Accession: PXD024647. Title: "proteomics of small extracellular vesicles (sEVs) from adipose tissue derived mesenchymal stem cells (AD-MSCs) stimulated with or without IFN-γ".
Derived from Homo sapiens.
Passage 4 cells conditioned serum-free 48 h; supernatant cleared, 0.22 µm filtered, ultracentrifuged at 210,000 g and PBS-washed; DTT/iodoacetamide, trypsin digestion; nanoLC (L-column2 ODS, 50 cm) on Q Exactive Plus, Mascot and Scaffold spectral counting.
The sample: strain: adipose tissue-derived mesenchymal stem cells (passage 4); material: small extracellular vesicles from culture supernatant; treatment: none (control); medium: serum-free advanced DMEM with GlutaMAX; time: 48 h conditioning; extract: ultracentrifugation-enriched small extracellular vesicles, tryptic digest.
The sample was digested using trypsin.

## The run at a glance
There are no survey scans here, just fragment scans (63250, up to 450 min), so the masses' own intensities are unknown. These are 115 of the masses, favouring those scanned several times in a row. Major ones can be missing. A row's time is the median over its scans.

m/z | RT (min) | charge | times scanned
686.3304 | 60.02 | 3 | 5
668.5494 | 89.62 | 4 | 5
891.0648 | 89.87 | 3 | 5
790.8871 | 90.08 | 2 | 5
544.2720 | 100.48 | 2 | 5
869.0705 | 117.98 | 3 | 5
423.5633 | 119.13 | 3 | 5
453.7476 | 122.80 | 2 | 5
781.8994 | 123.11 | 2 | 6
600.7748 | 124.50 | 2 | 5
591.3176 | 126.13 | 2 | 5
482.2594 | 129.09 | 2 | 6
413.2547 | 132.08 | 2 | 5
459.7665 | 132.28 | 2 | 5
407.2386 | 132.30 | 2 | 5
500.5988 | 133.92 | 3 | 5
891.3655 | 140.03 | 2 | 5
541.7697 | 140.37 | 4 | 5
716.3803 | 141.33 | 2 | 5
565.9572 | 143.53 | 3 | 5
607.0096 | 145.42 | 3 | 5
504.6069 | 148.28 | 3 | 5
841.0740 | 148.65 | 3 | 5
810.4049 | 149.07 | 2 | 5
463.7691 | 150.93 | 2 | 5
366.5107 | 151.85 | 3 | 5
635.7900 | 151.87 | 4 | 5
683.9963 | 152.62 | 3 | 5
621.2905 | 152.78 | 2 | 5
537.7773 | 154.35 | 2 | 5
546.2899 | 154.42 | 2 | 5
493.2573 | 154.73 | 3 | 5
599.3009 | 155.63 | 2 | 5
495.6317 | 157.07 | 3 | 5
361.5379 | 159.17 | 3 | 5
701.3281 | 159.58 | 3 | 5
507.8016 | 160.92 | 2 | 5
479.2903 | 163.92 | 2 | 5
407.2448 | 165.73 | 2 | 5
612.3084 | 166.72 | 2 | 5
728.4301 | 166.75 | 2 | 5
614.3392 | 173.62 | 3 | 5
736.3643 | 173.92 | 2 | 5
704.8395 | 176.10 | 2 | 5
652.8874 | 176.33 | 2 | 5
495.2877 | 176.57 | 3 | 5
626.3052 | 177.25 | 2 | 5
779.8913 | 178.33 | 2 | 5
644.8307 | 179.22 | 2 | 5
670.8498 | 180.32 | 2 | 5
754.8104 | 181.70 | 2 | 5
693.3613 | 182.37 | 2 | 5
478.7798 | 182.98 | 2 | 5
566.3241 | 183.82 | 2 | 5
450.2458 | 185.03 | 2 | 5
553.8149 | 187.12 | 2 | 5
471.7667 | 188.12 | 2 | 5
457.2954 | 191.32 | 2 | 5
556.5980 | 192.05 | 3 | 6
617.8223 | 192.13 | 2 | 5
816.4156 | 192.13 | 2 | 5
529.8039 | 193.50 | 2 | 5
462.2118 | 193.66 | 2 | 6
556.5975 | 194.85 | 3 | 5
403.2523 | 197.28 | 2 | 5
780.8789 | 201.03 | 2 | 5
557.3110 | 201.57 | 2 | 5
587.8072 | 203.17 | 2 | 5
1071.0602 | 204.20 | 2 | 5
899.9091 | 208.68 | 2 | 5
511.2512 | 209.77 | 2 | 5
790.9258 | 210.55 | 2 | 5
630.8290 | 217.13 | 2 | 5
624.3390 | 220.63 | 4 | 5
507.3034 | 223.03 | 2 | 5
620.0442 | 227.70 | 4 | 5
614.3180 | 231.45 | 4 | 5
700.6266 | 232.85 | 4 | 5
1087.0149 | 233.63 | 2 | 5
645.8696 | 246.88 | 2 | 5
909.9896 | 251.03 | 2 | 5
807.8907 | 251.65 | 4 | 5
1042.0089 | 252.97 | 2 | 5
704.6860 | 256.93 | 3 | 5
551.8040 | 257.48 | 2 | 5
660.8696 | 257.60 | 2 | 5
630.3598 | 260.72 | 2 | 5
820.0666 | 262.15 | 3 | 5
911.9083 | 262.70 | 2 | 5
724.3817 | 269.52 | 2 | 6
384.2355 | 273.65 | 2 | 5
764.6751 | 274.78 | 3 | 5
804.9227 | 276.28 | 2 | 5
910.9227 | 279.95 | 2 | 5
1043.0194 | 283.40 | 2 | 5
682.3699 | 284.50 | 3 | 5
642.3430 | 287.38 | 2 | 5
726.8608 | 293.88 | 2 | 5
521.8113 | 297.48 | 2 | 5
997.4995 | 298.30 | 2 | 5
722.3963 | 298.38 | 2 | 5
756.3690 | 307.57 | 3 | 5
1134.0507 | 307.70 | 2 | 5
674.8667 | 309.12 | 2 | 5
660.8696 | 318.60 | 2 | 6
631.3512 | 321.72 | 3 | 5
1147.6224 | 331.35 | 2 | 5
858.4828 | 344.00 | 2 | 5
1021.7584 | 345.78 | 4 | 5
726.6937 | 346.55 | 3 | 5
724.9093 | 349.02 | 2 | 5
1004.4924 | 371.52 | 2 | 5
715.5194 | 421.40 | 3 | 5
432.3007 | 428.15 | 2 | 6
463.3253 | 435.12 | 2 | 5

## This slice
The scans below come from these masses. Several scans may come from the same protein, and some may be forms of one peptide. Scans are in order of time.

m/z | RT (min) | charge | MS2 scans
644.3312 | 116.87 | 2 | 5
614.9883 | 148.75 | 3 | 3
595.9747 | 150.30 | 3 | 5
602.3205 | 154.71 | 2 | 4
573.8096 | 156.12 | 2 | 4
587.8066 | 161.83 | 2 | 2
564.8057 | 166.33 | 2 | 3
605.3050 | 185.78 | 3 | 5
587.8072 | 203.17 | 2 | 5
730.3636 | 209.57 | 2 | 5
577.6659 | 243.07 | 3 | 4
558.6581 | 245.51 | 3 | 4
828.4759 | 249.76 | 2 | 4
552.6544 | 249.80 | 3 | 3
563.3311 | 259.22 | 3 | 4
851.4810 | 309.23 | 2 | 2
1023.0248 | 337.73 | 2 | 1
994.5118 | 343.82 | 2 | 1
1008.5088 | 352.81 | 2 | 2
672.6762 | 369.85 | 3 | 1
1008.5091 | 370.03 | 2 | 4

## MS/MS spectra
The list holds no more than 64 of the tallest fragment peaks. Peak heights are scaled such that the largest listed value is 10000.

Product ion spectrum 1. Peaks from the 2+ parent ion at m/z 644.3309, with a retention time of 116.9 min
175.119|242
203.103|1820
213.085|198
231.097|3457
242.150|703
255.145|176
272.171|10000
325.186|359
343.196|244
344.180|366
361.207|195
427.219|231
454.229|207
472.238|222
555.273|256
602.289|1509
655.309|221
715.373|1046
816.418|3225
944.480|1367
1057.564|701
ID: TELQTITNDPR (high)
Matched peaks:
ion	m/z
y2	272.171
b2	231.097
y7	816.418
a2	203.103
y5	602.289
y8	944.480
y6	715.373
internal LQ	242.150
y9	1057.564
b3	344.180
internal LQT-H2O	325.186
b5-H2O	555.273
internal LQT	343.196
y1	175.119
b4	472.238
b4-H2O	454.229
b2-H2O	213.085
y2-NH3	255.145

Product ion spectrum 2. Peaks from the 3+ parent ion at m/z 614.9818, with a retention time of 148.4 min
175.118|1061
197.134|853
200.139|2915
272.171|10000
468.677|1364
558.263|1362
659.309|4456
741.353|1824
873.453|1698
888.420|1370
ID: NIDRTELQTITND(+57.02)PR (low)
Matched peaks:
ion	m/z
y2	272.171
y5	659.309
a2	200.139
y4	558.263
y1	175.118

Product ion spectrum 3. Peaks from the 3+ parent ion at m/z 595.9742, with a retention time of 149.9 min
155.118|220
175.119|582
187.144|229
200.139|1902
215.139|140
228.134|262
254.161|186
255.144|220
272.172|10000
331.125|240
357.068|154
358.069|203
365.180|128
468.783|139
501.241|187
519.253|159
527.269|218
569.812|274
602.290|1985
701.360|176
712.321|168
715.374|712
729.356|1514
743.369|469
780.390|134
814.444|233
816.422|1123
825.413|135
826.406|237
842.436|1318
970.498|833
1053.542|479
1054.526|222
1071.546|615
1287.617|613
Relative to scan 1, this peptide measures about 498.25 Da heavier. Recurring here: that scan's y1, y2, y5, y6 and y7. Shifted by that mass: scan 1's b2 to 729.356 (b6 here), b3 to 842.436 (b7 here), b4 to 970.498 (b8 here).
ID: NIDRTELQTITNDPR (high)
Matched peaks:
ion	m/z
y2	272.172
y5	602.290
a2	200.139
b6	729.356
b7	842.436
y7	816.422
b8	970.498
y6	715.374
b9	1071.546
y1	175.119
b9-H2O	1053.542
b2	228.134
internal TND	331.125
a7	814.444
internal TI-CO	187.144
b9-NH3	1054.526
y2-NH3	255.144
b9-H2O^2	527.269
y4	501.241
y2-H2O	254.161
a6	701.360
b6-NH3	712.321
internal TI	215.139
b7-NH3	825.413
b6^2	365.180

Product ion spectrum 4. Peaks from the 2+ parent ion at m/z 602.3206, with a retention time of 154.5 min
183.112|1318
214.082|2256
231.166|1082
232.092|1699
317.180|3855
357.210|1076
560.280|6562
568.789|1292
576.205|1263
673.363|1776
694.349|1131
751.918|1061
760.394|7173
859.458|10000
ID: SSGIVSLGVGD(+57.02)R (very low)
Matched peaks:
ion	m/z
y8	859.458
y7	760.394
y5	560.280
b3-H2O	214.082
y6	673.363
b3	232.092

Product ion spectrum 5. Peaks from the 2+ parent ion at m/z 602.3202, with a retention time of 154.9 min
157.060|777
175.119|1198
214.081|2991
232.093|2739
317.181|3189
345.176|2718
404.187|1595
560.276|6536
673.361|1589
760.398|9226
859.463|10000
ID: SSGIVSLGVGD(+57.02)R (medium)
Matched peaks:
ion	m/z
y8	859.463
y7	760.398
y5	560.276
a4	317.181
b3-H2O	214.081
b3	232.093
b4	345.176
y3	404.187
y6	673.361
y1	175.119
b2-H2O	157.060

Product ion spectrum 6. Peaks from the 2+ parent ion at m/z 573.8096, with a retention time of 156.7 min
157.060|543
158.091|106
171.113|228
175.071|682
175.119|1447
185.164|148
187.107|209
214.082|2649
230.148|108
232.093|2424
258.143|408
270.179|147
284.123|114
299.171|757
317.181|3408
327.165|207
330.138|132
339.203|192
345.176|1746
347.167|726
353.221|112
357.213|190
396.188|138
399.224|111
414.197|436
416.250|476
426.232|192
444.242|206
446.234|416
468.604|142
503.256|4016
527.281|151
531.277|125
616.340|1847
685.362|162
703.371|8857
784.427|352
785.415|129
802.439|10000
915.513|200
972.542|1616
ID: SSGIVSLGVGDR (high)
Matched peaks:
ion	m/z
y8	802.439
y7	703.371
y5	503.256
a4	317.181
b3-H2O	214.082
b3	232.093
y6	616.340
b4	345.176
y10	972.542
y1	175.119
y3	347.167
b2	175.071
b2-H2O	157.060
a5	416.250
y4	446.234
internal SGI	258.143
y8-H2O	784.427
internal GI	171.113
internal VS	187.107
b4-H2O	327.165
b5	444.242
b5-H2O	426.232
internal SGIV	357.213
y7-H2O	685.362
internal GIV	270.179
y3-NH3	330.138
y8-NH3	785.415
b6	531.277
y1-NH3	158.091

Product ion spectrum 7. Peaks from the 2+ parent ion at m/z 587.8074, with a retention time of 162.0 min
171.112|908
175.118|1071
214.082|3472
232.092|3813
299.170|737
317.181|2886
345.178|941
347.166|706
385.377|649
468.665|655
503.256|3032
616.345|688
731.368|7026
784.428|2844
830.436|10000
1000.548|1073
Relative to scan 6, this peptide measures about 28.00 Da heavier. Shared peaks include that scan's b3, b4, y1, y3, y5 and y6. Shifted by that mass: that scan's y7 to 731.368, y8 to 830.436, y10 to 1000.548.
ID: SSGIVS(+27.99)LGVGDR (fairly high)
Matched peaks:
ion	m/z
y8	830.436
y7	731.368
b3	232.092
b3-H2O	214.082
y5	503.256
a4	317.181
y10	1000.548
y1	175.118
b4	345.178
internal GI	171.112
y3	347.166
y6	616.345

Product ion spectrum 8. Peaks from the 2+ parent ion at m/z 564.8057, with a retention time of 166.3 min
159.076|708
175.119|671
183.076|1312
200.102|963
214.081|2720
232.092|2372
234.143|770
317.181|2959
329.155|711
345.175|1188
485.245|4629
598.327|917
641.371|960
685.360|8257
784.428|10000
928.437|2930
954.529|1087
Compared with scan 6, this peptide measures about 18.01 Da lighter. The peaks in common include that scan's b3, b4 and y1. Moved by the same mass: scan 6's y3 to 329.155, y5 to 485.245, y6 to 598.327, y7 to 685.360, y8 to 784.428.
ID: SSGIVSLGVGD(-18.01)R (fairly high)
Matched peaks:
ion	m/z
y8	784.428
y7	685.360
y5	485.245
a4	317.181
b3-H2O	214.081
b3	232.092
b4	345.175
y10	954.529
y6	598.327
y3	329.155
y1	175.119

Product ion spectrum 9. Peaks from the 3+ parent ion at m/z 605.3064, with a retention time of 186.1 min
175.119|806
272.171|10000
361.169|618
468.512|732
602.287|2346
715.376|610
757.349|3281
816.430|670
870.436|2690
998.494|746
Compared with scan 3, the neutral mass is about 28.00 Da heavier. The peaks in common include scan 3's y1, y2, y5, y6 and y7. Moved by the same mass: that scan's b6 to 757.349, b7 to 870.436, b8 to 998.494.
ID: (+27.99)-NIDRTELQTITNDPR (medium) / NIDRT(+27.99)ELQTITNDPR (very low)
Matched peaks, assuming the first:
ion	m/z
y2	272.171
b6	757.349
b7	870.436
y5	602.287
y1	175.119
b8	998.494
y7	816.430
y6	715.376

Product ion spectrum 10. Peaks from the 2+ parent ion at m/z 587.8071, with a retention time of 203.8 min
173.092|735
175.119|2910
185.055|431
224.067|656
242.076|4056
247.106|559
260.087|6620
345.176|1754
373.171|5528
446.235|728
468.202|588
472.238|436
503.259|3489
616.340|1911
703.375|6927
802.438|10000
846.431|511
Same precursor as scan 7, but 42 min later. A modification may sit on another residue here, which would move the fragments between the two sites. Shared peaks include scan 7's y1, y5 and y6.
ID: (+27.99)-SSGIVSLGVGDR (fairly high)
Matched peaks:
ion	m/z
y8	802.438
y7	703.375
b3	260.087
b4	373.171
b3-H2O	242.076
y5	503.259
y1	175.119
y6	616.340
a4	345.176
y4	446.235
b5	472.238
b2-H2O	185.055

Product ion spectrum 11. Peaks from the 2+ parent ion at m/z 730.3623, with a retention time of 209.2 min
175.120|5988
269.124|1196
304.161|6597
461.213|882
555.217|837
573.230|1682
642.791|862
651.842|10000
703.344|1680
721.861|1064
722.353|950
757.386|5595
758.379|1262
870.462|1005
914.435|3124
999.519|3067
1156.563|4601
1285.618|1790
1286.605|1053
ID: (+27.99)-EFRELPNIEER (fairly high)
Matched peaks:
ion	m/z
y10^2	651.842
y2	304.161
y1	175.120
y6	757.386
b9	1156.563
b7	914.435
y8	999.519
b10	1285.618
b4-NH3	573.230
b5	703.344
p-NH3^2	721.861
y7	870.462
b3	461.213

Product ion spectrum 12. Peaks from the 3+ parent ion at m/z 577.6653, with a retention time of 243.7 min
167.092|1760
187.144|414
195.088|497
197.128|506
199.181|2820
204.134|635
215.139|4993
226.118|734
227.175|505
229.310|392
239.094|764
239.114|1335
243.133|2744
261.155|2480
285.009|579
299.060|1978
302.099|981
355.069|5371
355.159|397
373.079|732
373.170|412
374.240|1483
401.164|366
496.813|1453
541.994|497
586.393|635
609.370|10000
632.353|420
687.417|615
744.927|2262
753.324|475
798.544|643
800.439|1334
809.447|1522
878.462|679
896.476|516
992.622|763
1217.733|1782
ID: IEDGVPQH(+57.02)LVLVLGGK (fairly high)
Matched peaks:
ion	m/z
y11^2	609.370
a2	215.139
b2	243.133
y3	261.155
y14^2	744.927
y11	1217.733
y15^2	809.447
y4	374.240
y9^2	496.813
y15-H2O^2	800.439
internal EDG	302.099
y9	992.622
internal PQ	226.118
y8	798.544
y2	204.134
y6	586.393
y13^2	687.417
internal VP	197.128
internal PQH(+57.02)LV	632.353
internal EDGV	401.164

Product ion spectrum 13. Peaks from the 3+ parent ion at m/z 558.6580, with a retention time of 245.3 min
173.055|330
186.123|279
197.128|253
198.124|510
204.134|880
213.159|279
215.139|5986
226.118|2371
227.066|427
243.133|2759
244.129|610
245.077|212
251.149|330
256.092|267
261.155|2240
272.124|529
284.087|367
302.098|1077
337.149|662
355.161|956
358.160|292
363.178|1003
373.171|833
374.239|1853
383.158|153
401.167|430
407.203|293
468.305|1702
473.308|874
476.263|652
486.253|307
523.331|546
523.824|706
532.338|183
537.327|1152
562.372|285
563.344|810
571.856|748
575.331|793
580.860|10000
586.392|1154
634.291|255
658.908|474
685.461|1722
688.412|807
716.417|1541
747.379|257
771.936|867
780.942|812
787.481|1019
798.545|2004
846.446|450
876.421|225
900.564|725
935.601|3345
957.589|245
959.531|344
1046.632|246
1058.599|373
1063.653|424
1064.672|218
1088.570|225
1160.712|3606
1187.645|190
Compared with scan 12, this peptide measures about 57.02 Da lighter. Shared peaks include that scan's b2, y2, y3, y4, y6 and y8. Moved by the same mass, divided by the ion's charge: scan 12's y9 to 935.601, y9^2 to 468.305, y11 to 1160.712, y11^2 to 580.860, y13^2 to 658.908.
ID: IEDGVPQHLVLVLGGK (high)
Matched peaks:
ion	m/z
y11^2	580.860
a2	215.139
y11	1160.712
y9	935.601
b2	243.133
internal PQ	226.118
y3	261.155
y8	798.545
y4	374.239
y7	685.461
y9^2	468.305
y14^2	716.417
y6	586.392
internal EDG	302.098
internal PQH	363.178
y2	204.134
y5	473.308
y15-H2O^2	771.936
y15^2	780.942
internal PQHLVL	688.412
internal PQHLV	575.331
y10-NH3^2	523.824
internal PQHL	476.263
y3-NH3	244.129
internal DGV	272.124
internal PQ-CO	198.124
y13^2	658.908
internal EDGV	401.167
internal ED-H2O	227.066
y10	1063.653
internal EDG-H2O	284.087
internal DG	173.055
internal HL	251.149
b9-H2O^2	486.253
b3	358.160
y2-H2O	186.123
internal LV	213.159
internal VP	197.128
y10-NH3	1046.632
b10	1088.570
b8	876.421
internal ED	245.077
y10^2	532.338

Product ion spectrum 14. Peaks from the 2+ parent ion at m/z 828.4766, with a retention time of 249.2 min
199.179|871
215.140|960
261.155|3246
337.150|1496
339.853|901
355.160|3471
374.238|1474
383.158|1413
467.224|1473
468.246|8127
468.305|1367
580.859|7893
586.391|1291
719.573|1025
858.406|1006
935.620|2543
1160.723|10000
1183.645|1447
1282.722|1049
ID: IED(-18.01)GVPQHLVLVLGGK (very low) / IE(-18.01)DGVPQHLVLVLGGK (very low)
Matched peaks, assuming the first:
ion	m/z
y11	1160.723
y11^2	580.859
y3	261.155
y4	374.238
b11	1183.645
internal ED(-18.01)GV	383.158
y9^2	468.305
y6	586.391
b12	1282.722
b8	858.406
a2	215.140

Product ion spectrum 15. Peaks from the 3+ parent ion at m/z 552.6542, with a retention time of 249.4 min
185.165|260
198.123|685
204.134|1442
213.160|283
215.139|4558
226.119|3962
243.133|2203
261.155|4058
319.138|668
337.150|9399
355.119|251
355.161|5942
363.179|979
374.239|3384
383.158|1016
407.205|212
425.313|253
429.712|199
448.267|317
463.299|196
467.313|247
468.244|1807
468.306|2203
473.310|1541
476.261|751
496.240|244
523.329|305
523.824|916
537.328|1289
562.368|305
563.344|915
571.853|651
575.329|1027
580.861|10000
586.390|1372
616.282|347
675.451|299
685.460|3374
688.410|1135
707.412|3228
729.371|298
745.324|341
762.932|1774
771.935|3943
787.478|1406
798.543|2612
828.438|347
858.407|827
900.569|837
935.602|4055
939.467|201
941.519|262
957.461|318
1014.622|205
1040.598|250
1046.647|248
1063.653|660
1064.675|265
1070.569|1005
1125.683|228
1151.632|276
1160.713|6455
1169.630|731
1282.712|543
Relative to scan 13, this peptide measures about 18.01 Da lighter. The peaks in common include scan 13's y6, y7, y8, y9, y9^2, y10, y11 and y11^2. Moved by the same mass, divided by the ion's charge: that scan's b8 to 858.407, b10 to 1070.569, y14^2 to 707.412, y15^2 to 771.935.
ID: IED(-18.01)GVPQHLVLVLGGK (fairly high)
Matched peaks:
ion	m/z
y11^2	580.861
y11	1160.713
a2	215.139
y3	261.155
y9	935.602
internal PQ	226.119
y15^2	771.935
y4	374.239
y7	685.460
y14^2	707.412
y8	798.543
b2	243.133
y9^2	468.306
a5	468.244
y15-H2O^2	762.932
y5	473.310
y2	204.134
y6	586.390
internal PQHLVL	688.410
internal PQHLV	575.329
internal ED(-18.01)GV	383.158
b10	1070.569
internal PQH	363.179
y10-NH3^2	523.824
b8	858.407
internal PQHL	476.261
internal PQ-CO	198.123
y10	1063.653
b12	1282.712
internal LV	213.160
internal LV-CO	185.165
internal LVLV	425.313
b5	496.240
b8^2	429.712
internal HLVL	463.299

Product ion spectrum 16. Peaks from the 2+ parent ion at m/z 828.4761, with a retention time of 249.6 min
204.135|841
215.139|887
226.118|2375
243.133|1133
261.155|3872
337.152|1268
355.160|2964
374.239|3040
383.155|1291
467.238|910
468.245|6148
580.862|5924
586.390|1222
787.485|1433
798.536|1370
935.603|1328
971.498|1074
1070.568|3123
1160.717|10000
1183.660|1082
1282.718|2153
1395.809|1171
The same neutral mass as scan 15, in a different charge state and at about the same time. Shared peaks include scan 15's y2, y3, y4, y6, y8, y9, y11 and y11^2.
ID: IED(-18.01)GVPQHLVLVLGGK (fairly high)
Matched peaks:
ion	m/z
y11	1160.717
y11^2	580.862
y3	261.155
b10	1070.568
y4	374.239
internal PQ	226.118
b12	1282.718
y8	798.536
y9	935.603
internal ED(-18.01)GV	383.155
y6	586.390
b13	1395.809
b2	243.133
b11	1183.660
b9	971.498
a2	215.139
y2	204.135

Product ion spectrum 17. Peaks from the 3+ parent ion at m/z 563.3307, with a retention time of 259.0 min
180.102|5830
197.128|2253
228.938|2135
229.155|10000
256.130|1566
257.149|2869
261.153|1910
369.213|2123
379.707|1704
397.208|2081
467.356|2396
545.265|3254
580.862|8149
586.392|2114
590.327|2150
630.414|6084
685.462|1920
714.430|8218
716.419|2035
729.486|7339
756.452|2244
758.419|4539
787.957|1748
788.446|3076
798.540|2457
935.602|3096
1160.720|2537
Compared with scan 13, the neutral mass is about 14.02 Da heavier. Recurring here: scan 13's y3, y6, y7, y8, y9, y11, y11^2 and y14^2. Moved by the same mass, divided by the ion's charge: scan 13's b2 to 257.149, y15^2 to 787.957.
ID: IE(+14.02)DGVPQHLVLVLGGK (fairly high)
Matched peaks:
ion	m/z
a2	229.155
y11^2	580.862
y9	935.602
b2	257.149
y11	1160.720
y8	798.540
internal VP	197.128
y6	586.392
y14^2	716.419
y7	685.462
y3	261.153
y15^2	787.957

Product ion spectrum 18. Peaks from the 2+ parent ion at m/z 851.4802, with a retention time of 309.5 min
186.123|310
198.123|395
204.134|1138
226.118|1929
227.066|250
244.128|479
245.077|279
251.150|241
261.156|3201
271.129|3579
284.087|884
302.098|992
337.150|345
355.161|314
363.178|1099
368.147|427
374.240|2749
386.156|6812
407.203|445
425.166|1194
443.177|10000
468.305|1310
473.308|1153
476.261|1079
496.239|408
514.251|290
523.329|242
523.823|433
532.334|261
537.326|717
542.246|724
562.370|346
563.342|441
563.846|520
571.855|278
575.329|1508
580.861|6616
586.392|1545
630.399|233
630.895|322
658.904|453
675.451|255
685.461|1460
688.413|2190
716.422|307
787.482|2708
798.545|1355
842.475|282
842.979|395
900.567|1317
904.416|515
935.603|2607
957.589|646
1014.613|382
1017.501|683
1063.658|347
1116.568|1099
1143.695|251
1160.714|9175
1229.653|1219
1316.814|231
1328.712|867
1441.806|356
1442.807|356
Compared with scan 13, this peptide measures about 27.99 Da heavier. Recurring here: scan 13's y9, y9^2, y10, y10^2, y11, y11^2, y13^2 and y14^2. Shifted by that mass: that scan's b2 to 271.129, b3 to 386.156, b8 to 904.416, b10 to 1116.568.
ID: (+27.99)-IEDGVPQHLVLVLGGK (fairly high)
Matched peaks:
ion	m/z
b4	443.177
y11	1160.714
b3	386.156
y11^2	580.861
b2	271.129
y3	261.156
y4	374.240
y9	935.603
internal PQHLVL	688.413
internal PQ	226.118
y6	586.392
internal PQHLV	575.329
y7	685.461
y8	798.545
y9^2	468.305
b11	1229.653
b4-H2O	425.166
y5	473.308
y2	204.134
internal PQH	363.178
b10	1116.568
internal PQHL	476.261
internal EDG	302.098
internal EDG-H2O	284.087
b12	1328.712
b5	542.246
b9	1017.501
b8	904.416
y3-NH3	244.128
y13^2	658.904
y10-NH3^2	523.823
b3-H2O	368.147
internal PQ-CO	198.123
p-H2O^2 M+1	842.979
b13	1441.806
b13 M+1	1442.807
y10	1063.658
y12^2 M+1	630.895
y2-H2O	186.123
y14^2	716.422
a5	514.251
p-H2O^2	842.475
internal ED	245.077
y10^2	532.334
y11-NH3	1143.695
internal ED-H2O	227.066
internal HL	251.150
y12^2	630.399
y13	1316.814

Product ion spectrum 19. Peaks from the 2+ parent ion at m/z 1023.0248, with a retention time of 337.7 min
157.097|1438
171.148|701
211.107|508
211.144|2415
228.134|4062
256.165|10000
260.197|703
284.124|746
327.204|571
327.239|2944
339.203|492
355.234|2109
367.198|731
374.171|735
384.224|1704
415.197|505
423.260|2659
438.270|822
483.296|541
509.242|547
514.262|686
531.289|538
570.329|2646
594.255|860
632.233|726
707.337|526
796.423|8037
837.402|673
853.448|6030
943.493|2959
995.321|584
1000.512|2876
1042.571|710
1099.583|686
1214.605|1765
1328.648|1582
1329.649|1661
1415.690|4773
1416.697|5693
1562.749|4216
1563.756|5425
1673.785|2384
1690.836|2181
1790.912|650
ID: VGVVQFSNDVFPE(+57.02)FYLK (low) / VGVVQFSND(+57.02)VFPEFYLK (very low)
Matched peaks, assuming the first:
ion	m/z
b3	256.165
y6	853.448
y11 M+1	1416.697
y12 M+1	1563.756
y11	1415.690
y12	1562.749
internal VQ	228.134
a4	327.239
y7	1000.512
y3	423.260
y4	570.329
y13-NH3	1673.785
y13	1690.836
b4	355.234
y9	1214.605
internal GVVQ	384.224
y10 M+1	1329.649
y10	1328.648
b2	157.097
internal PE(+57.02)FY	594.255
internal PE(+57.02)	284.124
y2	260.197
y8	1099.583
y13-NH3^2	837.402
internal VVQ	327.204
b5	483.296
internal PE(+57.02)FYL	707.337

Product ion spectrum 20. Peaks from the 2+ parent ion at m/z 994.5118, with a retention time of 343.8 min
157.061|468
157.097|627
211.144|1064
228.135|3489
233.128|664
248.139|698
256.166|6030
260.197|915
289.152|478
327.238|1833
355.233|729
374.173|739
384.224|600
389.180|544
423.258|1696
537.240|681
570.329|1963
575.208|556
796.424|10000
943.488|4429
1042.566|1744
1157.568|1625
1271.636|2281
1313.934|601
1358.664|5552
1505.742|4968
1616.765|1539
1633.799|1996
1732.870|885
ID: VGVVQFSNDVFPEFYLK (high)
Matched peaks:
ion	m/z
y6	796.424
b3	256.166
y11	1358.664
y12	1505.742
y7	943.488
internal VQ	228.135
y10	1271.636
y13	1633.799
y4	570.329
a4	327.238
y8	1042.566
y3	423.258
y9	1157.568
y13-NH3	1616.765
y2	260.197
y14	1732.870
internal FPE	374.173
b4	355.233
b2	157.097
internal GVVQ	384.224

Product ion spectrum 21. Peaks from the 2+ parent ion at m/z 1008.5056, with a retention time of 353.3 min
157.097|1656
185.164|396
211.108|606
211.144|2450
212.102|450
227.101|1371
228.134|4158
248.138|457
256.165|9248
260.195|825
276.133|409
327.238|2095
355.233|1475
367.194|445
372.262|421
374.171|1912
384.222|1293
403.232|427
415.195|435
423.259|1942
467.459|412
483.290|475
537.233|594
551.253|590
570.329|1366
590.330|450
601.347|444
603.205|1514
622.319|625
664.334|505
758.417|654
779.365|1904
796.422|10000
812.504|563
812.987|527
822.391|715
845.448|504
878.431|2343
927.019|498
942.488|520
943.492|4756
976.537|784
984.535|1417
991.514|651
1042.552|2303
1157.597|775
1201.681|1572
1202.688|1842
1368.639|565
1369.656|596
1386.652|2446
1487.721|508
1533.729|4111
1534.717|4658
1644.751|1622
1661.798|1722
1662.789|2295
Relative to scan 20, this peptide measures about 27.99 Da heavier. Recurring here: scan 20's b3, b4, y2, y3, y4, y6, y7 and y8. Shifted by that mass: scan 20's y11 to 1386.652, y12 to 1533.729, y13 to 1661.798.
ID: VGVVQFS(+27.99)NDVFPEFYLK (fairly high)
Matched peaks:
ion	m/z
y6	796.422
b3	256.165
y7	943.492
internal VQ	228.134
y12	1533.729
y11	1386.652
y8	1042.552
y13 M+1	1662.789
a4	327.238
y3	423.259
internal FPE	374.171
y13	1661.798
b2	157.097
y13-NH3	1644.751
b4	355.233
internal PE	227.101
y4	570.329
internal GVVQ	384.222
y2	260.195
y9	1157.597
y13-H2O^2	822.391
internal PEFY	537.233
y11-H2O	1368.639
b5	483.290
internal QF-CO	248.138
internal QF	276.133

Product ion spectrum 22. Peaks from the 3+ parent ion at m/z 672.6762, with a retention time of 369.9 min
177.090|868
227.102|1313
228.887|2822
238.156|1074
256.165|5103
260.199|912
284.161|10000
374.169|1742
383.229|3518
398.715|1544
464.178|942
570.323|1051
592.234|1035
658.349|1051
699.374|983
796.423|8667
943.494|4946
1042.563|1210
Same neutral mass as scan 21, in a different charge state, but 17 min later. A modification may sit on another residue here, which would move the fragments between the two sites. Recurring here: scan 21's y2, y4, y6, y7 and y8.
ID: (+27.99)-VGVVQFSNDVFPEFYLK (fairly high)
Matched peaks:
ion	m/z
b3	284.161
y6	796.423
a3	256.165
y7	943.494
b4	383.229
internal FPE	374.169
y6^2	398.715
internal PE	227.102
y8	1042.563
y4	570.323
b6	658.349
y5	699.374
internal FSND	464.178
y2	260.199

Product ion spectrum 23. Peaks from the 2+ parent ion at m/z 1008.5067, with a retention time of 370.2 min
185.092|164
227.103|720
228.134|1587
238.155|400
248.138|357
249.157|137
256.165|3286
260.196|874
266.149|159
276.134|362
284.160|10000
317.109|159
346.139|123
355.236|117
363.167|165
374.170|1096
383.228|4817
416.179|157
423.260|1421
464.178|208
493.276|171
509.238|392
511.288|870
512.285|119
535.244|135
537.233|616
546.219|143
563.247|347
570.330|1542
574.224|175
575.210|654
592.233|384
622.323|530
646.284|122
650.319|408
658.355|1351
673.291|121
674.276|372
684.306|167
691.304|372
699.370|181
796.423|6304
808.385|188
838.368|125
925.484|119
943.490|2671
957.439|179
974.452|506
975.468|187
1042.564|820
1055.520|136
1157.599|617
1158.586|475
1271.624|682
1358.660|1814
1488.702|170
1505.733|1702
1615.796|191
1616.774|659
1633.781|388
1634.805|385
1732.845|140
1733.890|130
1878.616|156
Same precursor as scan 21, but 17 min later. A modification may sit on another residue here, which would move the fragments between the two sites. Recurring here: scan 21's y2, y3, y4, y6, y7, y8 and y9.
ID: (+27.99)-VGVVQFSNDVFPEFYLK (fairly high)
Matched peaks:
ion	m/z
b3	284.160
y6	796.423
b4	383.228
a3	256.165
y7	943.490
y11	1358.660
y12	1505.733
internal VQ	228.134
y4	570.330
y3	423.260
b6	658.355
internal FPE	374.170
y2	260.196
b5	511.288
y8	1042.564
internal PE	227.103
y10	1271.624
y13-NH3	1616.774
y9	1157.599
internal PEFY	537.233
b9	974.452
internal PEFYL	650.319
y13	1633.781
internal QF	276.134
internal QF-CO	248.138
internal FSND	464.178
y13-H2O	1615.796
y13-H2O^2	808.385
y5	699.370
b9-NH3	957.439
b5-H2O	493.276
y12-NH3	1488.702
internal QFS	363.167
b2	185.092
b3-H2O	266.149
internal SND	317.109
internal SNDV	416.179
y14	1732.845
b10-H2O	1055.520
y7-H2O	925.484
a4	355.236

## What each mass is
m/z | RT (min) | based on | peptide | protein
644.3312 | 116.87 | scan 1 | TELQTITNDPR | COL6A3
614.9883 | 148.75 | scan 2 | NIDRTELQTITND(+57.02)PR (only a guess) | COL6A3, if the peptide is right
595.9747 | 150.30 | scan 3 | NIDRTELQTITNDPR | COL6A3
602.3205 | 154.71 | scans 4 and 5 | SSGIVSLGVGD(+57.02)R (uncertain) | COL6A3, if the peptide is right
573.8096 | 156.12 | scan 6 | SSGIVSLGVGDR | COL6A3
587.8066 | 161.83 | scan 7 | SSGIVS(+27.99)LGVGDR | COL6A3
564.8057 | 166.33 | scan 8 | SSGIVSLGVGD(-18.01)R | COL6A3
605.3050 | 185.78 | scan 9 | (+27.99)-NIDRTELQTITNDPR (site uncertain) | COL6A3
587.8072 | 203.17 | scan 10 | (+27.99)-SSGIVSLGVGDR | COL6A3
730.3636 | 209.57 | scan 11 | (+27.99)-EFRELPNIEER | COL6A3
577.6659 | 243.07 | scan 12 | IEDGVPQH(+57.02)LVLVLGGK | COL6A3
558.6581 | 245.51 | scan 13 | IEDGVPQHLVLVLGGK | COL6A3
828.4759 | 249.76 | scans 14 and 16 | IED(-18.01)GVPQHLVLVLGGK | COL6A3
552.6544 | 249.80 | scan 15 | IED(-18.01)GVPQHLVLVLGGK | COL6A3
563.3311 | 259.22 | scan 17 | IE(+14.02)DGVPQHLVLVLGGK | COL6A3
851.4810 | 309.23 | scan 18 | (+27.99)-IEDGVPQHLVLVLGGK | COL6A3
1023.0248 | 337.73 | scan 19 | VGVVQFSNDVFPE(+57.02)FYLK (only a guess) | COL6A3, if the peptide is right
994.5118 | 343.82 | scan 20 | VGVVQFSNDVFPEFYLK | COL6A3
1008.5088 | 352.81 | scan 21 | VGVVQFS(+27.99)NDVFPEFYLK | COL6A3
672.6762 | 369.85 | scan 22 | (+27.99)-VGVVQFSNDVFPEFYLK | COL6A3
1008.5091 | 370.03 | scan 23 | (+27.99)-VGVVQFSNDVFPEFYLK | COL6A3

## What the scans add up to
- Scans 1, 3, 6, 7, 8, 9, 10, 11, 12, 13, 15, 16, 17, 18, 20, 21, 22 and 23: 6 peptides of Collagen alpha-3(VI) chain (COL6A3, P12111). These scans cover residues 1475-1491, 1536-1551, 1565-1591 and 1598-1608 of its 3177 residues. Scans 2, 4, 5, 14 and 19 may belong here too.